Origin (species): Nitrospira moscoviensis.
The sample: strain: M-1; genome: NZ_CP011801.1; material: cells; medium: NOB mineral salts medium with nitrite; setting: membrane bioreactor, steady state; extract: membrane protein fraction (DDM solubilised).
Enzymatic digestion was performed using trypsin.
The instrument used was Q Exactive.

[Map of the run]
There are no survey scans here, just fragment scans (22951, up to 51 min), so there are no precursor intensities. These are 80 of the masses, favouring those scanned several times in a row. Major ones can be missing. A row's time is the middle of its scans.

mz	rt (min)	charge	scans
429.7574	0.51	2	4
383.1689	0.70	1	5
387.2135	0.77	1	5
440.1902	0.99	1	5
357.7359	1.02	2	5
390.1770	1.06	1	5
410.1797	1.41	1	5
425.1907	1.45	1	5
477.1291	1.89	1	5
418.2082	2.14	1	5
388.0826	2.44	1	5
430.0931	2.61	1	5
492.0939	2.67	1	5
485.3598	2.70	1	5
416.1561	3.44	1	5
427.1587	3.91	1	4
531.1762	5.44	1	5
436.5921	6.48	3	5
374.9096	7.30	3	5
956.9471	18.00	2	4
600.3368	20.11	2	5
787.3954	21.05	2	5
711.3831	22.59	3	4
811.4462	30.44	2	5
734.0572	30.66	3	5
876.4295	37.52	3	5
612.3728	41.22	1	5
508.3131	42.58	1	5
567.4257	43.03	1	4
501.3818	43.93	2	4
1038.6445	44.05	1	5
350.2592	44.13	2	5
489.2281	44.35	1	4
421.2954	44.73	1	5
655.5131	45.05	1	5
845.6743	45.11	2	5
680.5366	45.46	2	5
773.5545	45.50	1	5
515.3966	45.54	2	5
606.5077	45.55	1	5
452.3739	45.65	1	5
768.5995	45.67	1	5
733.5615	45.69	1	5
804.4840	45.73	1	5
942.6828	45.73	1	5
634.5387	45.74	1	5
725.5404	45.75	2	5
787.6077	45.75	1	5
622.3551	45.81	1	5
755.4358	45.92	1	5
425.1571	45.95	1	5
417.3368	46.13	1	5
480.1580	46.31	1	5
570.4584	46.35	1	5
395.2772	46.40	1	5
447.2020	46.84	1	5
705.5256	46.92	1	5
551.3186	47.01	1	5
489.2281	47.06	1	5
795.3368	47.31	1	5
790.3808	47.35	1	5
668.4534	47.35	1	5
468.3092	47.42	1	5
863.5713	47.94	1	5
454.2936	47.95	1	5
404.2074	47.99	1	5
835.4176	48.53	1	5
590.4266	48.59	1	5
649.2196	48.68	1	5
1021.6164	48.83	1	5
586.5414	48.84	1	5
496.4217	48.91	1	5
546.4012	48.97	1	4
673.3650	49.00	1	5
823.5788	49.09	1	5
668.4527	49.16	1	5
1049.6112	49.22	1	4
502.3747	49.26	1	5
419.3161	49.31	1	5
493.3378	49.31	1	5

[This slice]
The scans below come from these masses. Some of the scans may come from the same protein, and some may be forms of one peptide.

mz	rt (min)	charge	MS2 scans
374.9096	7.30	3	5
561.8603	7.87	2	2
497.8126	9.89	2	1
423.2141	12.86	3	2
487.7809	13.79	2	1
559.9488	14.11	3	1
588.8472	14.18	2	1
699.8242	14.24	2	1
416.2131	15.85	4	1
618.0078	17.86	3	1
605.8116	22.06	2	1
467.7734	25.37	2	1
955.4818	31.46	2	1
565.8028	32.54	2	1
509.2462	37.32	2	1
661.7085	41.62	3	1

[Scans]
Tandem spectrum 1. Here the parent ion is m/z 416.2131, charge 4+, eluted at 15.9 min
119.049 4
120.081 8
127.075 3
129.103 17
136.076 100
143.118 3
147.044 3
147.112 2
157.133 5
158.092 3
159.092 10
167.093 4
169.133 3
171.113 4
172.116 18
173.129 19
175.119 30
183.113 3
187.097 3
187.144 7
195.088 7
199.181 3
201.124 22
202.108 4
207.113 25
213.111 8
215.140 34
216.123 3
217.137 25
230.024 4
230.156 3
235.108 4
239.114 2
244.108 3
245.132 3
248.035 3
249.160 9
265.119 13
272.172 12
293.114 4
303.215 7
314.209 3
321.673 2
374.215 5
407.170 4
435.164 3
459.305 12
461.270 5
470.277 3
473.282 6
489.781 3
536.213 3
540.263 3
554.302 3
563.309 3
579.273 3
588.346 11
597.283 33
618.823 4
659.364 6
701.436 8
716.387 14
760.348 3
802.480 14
Best match: MLYEEGHTLEGVKR - secure, 99%
Protein: Transcriptional regulator, MerR family (NITMOv2_4462, A0A0K2GIS1)
Peak annotations: immonium Y at 136.076, y1 at 175.119, a2 at 217.137, y7 at 802.480, y4 at 459.305, y5 at 588.346, y6 at 701.436, y2 at 303.215, y8-H2O(2+) at 461.270, y11-H2O(2+) at 618.823, y10-H2O(2+) at 554.302, y8(2+) at 470.277, y10(2+) at 563.309, y9-H2O(2+) at 489.781, y4(2+) at 230.156, y1-NH3 at 158.092, b2 at 245.132

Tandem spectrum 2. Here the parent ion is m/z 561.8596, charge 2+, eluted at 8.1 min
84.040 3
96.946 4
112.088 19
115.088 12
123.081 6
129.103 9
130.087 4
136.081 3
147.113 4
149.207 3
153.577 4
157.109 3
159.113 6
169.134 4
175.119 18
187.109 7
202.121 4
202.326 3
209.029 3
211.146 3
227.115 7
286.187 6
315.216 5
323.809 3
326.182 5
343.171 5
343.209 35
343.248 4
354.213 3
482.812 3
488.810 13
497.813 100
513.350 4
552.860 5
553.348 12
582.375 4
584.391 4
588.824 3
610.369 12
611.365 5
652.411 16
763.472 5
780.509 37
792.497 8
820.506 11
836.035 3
Best match: VSRPVAPIRK - secure, 99%
Protein: Uncharacterized protein (NITMOv2_1336, A0A0K2GA63)
Peak annotations: y7 at 780.509, b3 at 343.209, immonium R-NH3 at 112.088, b9(2+) at 488.810, p-NH3(2+) at 553.348, b6 at 610.369, b8 at 820.506, y1-H2O at 129.103, b2 at 187.109, y2-NH3 at 286.187, a2 at 159.113, p-H2O(2+) at 552.860, b3-NH3 at 326.182, a3 at 315.216, y1 at 147.113, y4 at 513.350, a6 at 582.375, y5 at 584.391, y1-NH3 at 130.087, b7(2+) at 354.213, internal PI at 211.146

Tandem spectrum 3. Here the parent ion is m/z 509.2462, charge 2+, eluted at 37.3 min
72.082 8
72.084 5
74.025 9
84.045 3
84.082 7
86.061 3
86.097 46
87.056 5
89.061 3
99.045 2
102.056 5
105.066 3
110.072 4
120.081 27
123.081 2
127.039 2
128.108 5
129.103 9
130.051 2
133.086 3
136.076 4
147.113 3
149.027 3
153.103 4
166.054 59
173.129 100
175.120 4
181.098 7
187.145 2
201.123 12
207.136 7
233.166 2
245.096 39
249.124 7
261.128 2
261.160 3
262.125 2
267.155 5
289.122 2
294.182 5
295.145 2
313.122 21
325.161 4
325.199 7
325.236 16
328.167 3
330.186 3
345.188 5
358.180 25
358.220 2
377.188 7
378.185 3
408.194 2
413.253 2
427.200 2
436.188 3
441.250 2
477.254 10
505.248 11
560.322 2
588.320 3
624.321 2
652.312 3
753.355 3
Best match: no confident match

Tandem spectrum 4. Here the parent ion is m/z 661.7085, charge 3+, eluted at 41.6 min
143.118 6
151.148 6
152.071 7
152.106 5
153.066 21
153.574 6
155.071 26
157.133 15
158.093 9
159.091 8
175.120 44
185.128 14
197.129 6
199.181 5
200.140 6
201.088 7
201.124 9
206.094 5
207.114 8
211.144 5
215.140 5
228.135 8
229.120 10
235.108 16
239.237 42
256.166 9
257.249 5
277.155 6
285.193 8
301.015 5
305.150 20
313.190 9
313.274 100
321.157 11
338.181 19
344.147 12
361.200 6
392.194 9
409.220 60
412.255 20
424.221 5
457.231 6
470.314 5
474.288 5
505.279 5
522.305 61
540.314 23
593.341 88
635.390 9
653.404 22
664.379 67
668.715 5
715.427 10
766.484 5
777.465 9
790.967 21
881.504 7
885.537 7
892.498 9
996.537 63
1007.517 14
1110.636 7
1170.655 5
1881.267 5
Best match: no reliable match

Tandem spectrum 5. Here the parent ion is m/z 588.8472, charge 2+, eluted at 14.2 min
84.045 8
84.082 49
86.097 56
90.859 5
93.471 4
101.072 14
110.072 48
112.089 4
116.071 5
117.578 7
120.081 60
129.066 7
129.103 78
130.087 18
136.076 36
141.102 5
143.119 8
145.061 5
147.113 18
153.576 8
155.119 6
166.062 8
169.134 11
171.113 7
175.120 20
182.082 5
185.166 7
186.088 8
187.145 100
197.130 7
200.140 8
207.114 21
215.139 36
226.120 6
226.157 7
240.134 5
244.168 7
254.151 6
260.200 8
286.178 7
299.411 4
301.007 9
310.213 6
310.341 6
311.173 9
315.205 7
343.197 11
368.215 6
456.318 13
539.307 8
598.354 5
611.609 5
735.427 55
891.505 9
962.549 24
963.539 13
Best match: TIAGVPVHVQR - secure, 99%
Protein: Alanine--tRNA ligase (alaS, A0A0K2GD80)
Peak annotations: a2 at 187.145, immonium L/I at 86.097, y6 at 735.427, immonium H at 110.072, b2 at 215.139, y9 at 962.549, y1 at 175.120, immonium Q at 101.072, b4 at 343.197, y5-NH3(2+) at 311.173, y8 at 891.505, y4 at 539.307, immonium Q-NH3 at 84.045, internal AG at 129.066, b3 at 286.178, a4 at 315.205, b2-H2O at 197.130, internal GVP at 254.151, y6(2+) at 368.215, immonium R-NH3 at 112.089

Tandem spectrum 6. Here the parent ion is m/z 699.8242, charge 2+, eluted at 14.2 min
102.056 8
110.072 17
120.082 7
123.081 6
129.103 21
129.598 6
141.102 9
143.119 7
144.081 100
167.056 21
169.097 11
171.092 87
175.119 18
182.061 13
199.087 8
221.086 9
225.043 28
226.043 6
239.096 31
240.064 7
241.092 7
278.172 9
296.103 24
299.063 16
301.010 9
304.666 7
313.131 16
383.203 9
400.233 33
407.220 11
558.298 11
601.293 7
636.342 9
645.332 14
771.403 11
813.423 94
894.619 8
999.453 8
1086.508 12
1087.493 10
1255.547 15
Best match: unknown

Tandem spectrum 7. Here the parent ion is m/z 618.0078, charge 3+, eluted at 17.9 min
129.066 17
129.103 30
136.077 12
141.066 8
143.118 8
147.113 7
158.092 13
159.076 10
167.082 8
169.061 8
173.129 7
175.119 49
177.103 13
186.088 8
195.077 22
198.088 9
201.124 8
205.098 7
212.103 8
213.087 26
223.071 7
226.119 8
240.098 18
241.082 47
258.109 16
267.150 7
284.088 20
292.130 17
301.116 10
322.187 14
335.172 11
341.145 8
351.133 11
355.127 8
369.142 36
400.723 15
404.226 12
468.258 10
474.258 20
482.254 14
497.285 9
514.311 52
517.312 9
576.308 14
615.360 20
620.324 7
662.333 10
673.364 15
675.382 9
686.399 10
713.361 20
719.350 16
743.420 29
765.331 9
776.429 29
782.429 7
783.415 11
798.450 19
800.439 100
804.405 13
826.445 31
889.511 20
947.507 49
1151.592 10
Best match: IREGEQLHLTVNSVTR - probable, 90%
Protein: Alanine--tRNA ligase (alaS, A0A0K2GD80)
Peak annotations: y1 at 175.119, b7 at 826.445, y7 at 776.429, y8 at 889.511, b6 at 713.361, a7 at 798.450, b8(2+) at 482.254, y5 at 576.308, y1-NH3 at 158.092, y6 at 675.382

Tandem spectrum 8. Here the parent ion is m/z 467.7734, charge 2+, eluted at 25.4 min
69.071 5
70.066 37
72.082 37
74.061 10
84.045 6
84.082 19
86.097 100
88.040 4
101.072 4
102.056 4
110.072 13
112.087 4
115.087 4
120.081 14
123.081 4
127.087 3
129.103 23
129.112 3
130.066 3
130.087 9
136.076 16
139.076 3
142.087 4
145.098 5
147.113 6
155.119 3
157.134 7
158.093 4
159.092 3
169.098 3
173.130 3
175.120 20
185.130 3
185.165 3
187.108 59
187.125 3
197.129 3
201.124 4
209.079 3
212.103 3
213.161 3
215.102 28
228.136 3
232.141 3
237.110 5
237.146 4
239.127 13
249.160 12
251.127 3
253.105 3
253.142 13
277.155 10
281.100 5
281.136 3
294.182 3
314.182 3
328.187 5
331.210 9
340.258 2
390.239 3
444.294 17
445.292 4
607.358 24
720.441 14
Best match: DVLYIVGR - secure, 99%
Protein: Sortilin N-terminal domain-containing protein (NITMOv2_0612, A0A0K2G7W5)
Peak annotations: immonium L/I at 86.097, a2 at 187.108, immonium V at 72.082, b2 at 215.102, y5 at 607.358, y1 at 175.120, y4 at 444.294, immonium Y at 136.076, y6 at 720.441, internal LY-CO at 249.160, internal LY at 277.155, y3 at 331.210, b3 at 328.187, a1 at 88.040, immonium R-NH3 at 112.087, y1-NH3 at 158.093, y3-NH3 at 314.182, internal VL at 213.161, y2 at 232.141, internal LYI at 390.239, internal VL-CO at 185.165, immonium R at 129.112

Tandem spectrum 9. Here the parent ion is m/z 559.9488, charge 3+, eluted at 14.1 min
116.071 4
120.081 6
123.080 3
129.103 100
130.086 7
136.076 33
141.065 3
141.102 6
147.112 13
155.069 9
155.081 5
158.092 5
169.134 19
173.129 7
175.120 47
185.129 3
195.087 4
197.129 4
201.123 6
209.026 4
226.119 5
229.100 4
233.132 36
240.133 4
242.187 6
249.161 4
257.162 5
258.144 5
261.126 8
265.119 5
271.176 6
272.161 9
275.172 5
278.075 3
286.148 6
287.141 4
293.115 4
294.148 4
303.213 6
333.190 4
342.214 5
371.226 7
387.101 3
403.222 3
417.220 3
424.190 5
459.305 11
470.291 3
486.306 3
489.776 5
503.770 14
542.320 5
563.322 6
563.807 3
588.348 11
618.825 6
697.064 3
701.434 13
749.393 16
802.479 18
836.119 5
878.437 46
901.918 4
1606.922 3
Against scan 1, this peptide measures about 16.00 Da heavier. The peaks in common include scan 1's y1, y2, y4, y5, y6 and y7. Moved by the same mass: scan 1's b2 to 261.126.
Best match: M[+15.9949]LYEEGHTLEGVKR - secure, 99%
Protein: Transcriptional regulator, MerR family (NITMOv2_4462, A0A0K2GIS1)
Peak annotations: y1 at 175.120, a2 at 233.132, immonium Y at 136.076, y7 at 802.479, y6 at 701.434, y4 at 459.305, y5 at 588.348, b2 at 261.126, y11-H2O(2+) at 618.825, y2 at 303.213, y1-NH3 at 158.092, b3 at 424.190, y6-H2O(2+) at 342.214, y9-H2O(2+) at 489.776, b2-CH4SO at 197.129

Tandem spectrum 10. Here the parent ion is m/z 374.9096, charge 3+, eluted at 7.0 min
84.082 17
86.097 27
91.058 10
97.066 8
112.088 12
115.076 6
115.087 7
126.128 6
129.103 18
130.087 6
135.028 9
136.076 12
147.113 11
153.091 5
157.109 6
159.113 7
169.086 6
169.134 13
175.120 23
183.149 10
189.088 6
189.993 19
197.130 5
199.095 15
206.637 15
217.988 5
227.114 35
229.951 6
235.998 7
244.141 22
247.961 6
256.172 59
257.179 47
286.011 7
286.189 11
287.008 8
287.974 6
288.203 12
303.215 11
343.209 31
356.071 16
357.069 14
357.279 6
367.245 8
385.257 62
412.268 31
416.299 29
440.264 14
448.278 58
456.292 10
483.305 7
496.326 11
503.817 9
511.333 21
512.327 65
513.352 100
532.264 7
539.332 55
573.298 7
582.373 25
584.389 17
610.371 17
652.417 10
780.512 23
The same neutral mass as scan 2, at another charge. Shared peaks include scan 2's b3, b6, y1, y4, y5 and y7.
Best match: VSRPVAPIRK - secure, 99%
Protein: Uncharacterized protein (NITMOv2_1336, A0A0K2GA63)
Peak annotations: y4 at 513.352, y9(2+) at 512.327, b5 at 539.332, y4(2+) at 257.179, a4 at 412.268, b3 at 343.209, y3 at 416.299, immonium L/I at 86.097, a6 at 582.373, y7 at 780.512, internal SR at 244.141, a5 at 511.333, y1-H2O at 129.103, y5 at 584.389, immonium K-NH3 at 84.082, b6 at 610.371, b4 at 440.264, internal PV-CO at 169.134, immonium R-NH3 at 112.088, y4-NH3 at 496.326, y2-NH3 at 286.189, y1 at 147.113, y2 at 303.215, y9-NH3(2+) at 503.817, internal PIR at 367.245, a2 at 159.113, y1-NH3 at 130.087, internal PV at 197.130

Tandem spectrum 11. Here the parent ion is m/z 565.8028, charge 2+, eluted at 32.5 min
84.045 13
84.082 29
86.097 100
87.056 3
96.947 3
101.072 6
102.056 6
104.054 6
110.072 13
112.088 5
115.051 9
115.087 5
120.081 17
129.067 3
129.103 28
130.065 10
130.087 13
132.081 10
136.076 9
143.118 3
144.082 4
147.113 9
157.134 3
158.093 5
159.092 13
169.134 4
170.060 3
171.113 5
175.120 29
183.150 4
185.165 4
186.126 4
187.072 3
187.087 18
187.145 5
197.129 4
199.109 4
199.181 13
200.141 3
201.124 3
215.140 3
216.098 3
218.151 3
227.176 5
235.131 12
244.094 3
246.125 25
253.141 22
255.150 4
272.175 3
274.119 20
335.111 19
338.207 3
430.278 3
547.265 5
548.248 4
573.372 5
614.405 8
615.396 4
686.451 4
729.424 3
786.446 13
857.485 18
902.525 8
Best match: SWAGDALAALR - secure, 99%
Protein: Uncharacterized protein (NITMOv2_1932, A0A0K2GBK6)
Peak annotations: immonium L/I at 86.097, y1 at 175.120, a2 at 246.125, b2 at 274.119, y9 at 857.485, y8 at 786.446, immonium W at 159.092, y6 at 614.405, y1-NH3 at 158.093, immonium R-NH3 at 112.088, y7 at 729.424, y4 at 430.278, internal AGD at 244.094

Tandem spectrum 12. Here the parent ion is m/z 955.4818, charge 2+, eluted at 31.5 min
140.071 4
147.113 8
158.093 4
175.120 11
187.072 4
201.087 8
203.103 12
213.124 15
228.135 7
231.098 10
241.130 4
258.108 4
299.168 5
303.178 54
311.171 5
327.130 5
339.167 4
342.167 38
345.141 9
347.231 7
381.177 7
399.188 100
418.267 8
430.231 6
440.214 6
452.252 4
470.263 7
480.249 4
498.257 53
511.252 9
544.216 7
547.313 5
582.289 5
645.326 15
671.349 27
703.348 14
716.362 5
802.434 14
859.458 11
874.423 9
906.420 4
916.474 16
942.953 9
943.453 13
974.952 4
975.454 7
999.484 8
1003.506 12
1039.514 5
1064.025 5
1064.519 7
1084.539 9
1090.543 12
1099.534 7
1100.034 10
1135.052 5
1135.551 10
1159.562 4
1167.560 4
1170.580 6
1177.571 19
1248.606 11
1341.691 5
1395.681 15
Best match: no reliable match

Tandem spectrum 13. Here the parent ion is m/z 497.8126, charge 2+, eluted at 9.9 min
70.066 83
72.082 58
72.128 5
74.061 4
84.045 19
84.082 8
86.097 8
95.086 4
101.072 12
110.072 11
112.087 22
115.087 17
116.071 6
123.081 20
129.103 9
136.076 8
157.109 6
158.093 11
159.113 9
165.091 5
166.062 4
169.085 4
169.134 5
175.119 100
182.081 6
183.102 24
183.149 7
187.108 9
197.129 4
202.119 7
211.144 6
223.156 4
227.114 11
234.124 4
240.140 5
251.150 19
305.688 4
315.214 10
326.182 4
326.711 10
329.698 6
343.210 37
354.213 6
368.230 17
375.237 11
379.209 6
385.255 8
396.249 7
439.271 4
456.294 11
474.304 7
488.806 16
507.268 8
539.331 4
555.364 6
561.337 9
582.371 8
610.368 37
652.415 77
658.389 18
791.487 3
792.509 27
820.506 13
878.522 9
Relative to scan 2, this peptide measures about 128.09 Da lighter. Recurring here: that scan's b2, b3, b6, b7(2+) and b8. Moved by the same mass: that scan's y4 to 385.255 (y3 here), y5 to 456.294 (y4 here), y7 to 652.415 (y6 here).
Best match: VSRPVAPIR - secure, 99%
Protein: Uncharacterized protein (NITMOv2_1336, A0A0K2GA63)
Peak annotations: y1 at 175.119, immonium P at 70.066, y6 at 652.415, immonium V at 72.082, b3 at 343.210, b6 at 610.368, a8 at 792.509, immonium R-NH3 at 112.087, y3-NH3 at 368.230, p-H2O(2+) at 488.806, b8 at 820.506, y1-NH3 at 158.093, y4 at 456.294, a3 at 315.214, y6(2+) at 326.711, y8-NH3 at 878.522, b2 at 187.108, a2 at 159.113, immonium L/I at 86.097, y3 at 385.255, a6 at 582.371, internal PI-CO at 183.149, y7-NH3(2+) at 396.249, y1-H2O at 157.109, y5 at 555.364, b7(2+) at 354.213, internal PI at 211.144, internal PV-CO at 169.134, b5 at 539.331, b6(2+) at 305.688, b3-NH3 at 326.182, internal PV at 197.129, y4-NH3 at 439.271, y7-NH3 at 791.487

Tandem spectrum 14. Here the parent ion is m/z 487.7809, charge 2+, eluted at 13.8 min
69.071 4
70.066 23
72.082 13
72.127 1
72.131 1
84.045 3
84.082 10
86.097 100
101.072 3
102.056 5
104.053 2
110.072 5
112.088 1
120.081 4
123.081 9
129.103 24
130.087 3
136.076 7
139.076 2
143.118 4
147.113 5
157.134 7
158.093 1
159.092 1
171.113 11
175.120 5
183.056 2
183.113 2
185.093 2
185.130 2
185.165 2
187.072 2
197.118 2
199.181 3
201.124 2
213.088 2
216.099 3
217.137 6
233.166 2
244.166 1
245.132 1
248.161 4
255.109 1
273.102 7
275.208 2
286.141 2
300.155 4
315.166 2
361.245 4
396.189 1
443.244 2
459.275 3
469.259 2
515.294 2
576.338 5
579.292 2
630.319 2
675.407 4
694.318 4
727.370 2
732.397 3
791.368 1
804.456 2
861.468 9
Best match: IGEVSQLTK - secure, 99%
Protein: Transcriptional regulator, MerR family (NITMOv2_4462, A0A0K2GIS1)
Peak annotations: immonium L/I at 86.097, y1-H2O at 129.103, immonium V at 72.082, b2 at 171.113, immonium K-NH3 at 84.082, y8 at 861.468, y1 at 147.113, y5 at 576.338, immonium E at 102.056, a2 at 143.118, b3 at 300.155, y6 at 675.407, y2 at 248.161, y3 at 361.245, y1-NH3 at 130.087, internal SQ at 216.099, immonium E-H2O at 84.045, immonium Q at 101.072, y7 at 804.456, internal GE at 187.072, internal GEV at 286.141, internal VSQ at 315.166

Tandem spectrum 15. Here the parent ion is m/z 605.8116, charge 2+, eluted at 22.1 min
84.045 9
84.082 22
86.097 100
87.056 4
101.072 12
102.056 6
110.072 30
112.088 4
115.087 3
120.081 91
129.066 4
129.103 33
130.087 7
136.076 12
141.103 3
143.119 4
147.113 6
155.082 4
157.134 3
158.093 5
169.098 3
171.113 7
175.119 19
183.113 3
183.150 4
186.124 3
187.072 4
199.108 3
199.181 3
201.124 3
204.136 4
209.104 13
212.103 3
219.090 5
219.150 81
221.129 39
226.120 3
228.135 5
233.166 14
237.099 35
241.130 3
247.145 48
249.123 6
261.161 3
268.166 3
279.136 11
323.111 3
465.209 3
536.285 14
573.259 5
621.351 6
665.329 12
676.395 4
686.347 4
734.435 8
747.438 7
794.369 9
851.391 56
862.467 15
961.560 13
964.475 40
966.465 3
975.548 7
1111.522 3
Best match: VFLGEETRPY - secure, 99%
Protein: Alanine--tRNA ligase (alaS, A0A0K2GD80)
Peak annotations: immonium L/I at 86.097, immonium F at 120.081, a2 at 219.150, y7 at 851.391, b2 at 247.145, y8 at 964.475, y4 at 536.285, internal FL-CO at 233.166, immonium Y at 136.076, y5 at 665.329, y2 at 279.136, immonium E-H2O at 84.045, y6 at 794.369, internal LG at 171.113, immonium E at 102.056, internal LG-CO at 143.119, immonium R-NH3 at 112.088, internal GE at 187.072, internal FL at 261.161

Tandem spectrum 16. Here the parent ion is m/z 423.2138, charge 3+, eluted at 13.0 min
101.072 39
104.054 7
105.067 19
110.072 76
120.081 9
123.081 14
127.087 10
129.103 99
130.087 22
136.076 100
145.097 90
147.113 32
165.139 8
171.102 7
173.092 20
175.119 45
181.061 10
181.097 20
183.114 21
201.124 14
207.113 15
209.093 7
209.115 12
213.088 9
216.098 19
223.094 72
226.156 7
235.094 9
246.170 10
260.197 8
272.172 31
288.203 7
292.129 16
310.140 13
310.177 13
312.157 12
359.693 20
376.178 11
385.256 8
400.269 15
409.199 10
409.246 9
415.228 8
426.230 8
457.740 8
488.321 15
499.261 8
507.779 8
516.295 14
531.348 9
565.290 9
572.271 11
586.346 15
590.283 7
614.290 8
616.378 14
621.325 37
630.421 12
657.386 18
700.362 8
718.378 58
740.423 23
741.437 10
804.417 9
Best match: unidentified

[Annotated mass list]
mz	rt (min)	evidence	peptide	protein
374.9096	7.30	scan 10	VSRPVAPIRK	Uncharacterized protein (A0A0K2GA63)
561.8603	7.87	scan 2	VSRPVAPIRK	Uncharacterized protein (A0A0K2GA63)
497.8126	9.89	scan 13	VSRPVAPIR	Uncharacterized protein (A0A0K2GA63)
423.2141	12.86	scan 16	unknown	-
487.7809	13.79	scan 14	IGEVSQLTK	Transcriptional regulator, MerR family (A0A0K2GIS1)
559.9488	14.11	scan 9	M[+15.9949]LYEEGHTLEGVKR	Transcriptional regulator, MerR family (A0A0K2GIS1)
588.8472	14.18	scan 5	TIAGVPVHVQR	alaS
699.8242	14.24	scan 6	unknown	-
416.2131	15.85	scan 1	MLYEEGHTLEGVKR	Transcriptional regulator, MerR family (A0A0K2GIS1)
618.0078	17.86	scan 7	IREGEQLHLTVNSVTR	alaS
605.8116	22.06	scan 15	VFLGEETRPY	alaS
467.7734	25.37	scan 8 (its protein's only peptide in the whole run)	DVLYIVGR	Sortilin N-terminal domain-containing protein (A0A0K2G7W5) (rests on one peptide)
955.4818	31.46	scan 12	unknown	-
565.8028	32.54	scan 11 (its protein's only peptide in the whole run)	SWAGDALAALR	Uncharacterized protein (A0A0K2GBK6) (rests on one peptide)
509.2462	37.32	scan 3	unknown	-
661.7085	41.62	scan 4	unknown	-

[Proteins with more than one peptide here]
- Scans 1, 9 and 14: 2 peptides of Transcriptional regulator, MerR family (NITMOv2_4462, A0A0K2GIS1). These scans cover residues 15-23 and 65-78 of its 115 residues.
- Scans 2, 10 and 13: 2 peptides of Uncharacterized protein (NITMOv2_1336, A0A0K2GA63). These scans cover residues 67-76 of its 153 residues.
- Scans 5, 7 and 15: 3 peptides of Alanine--tRNA ligase (alaS, A0A0K2GD80). These scans cover residues 50-59, 543-558 and 766-776 of its 877 residues.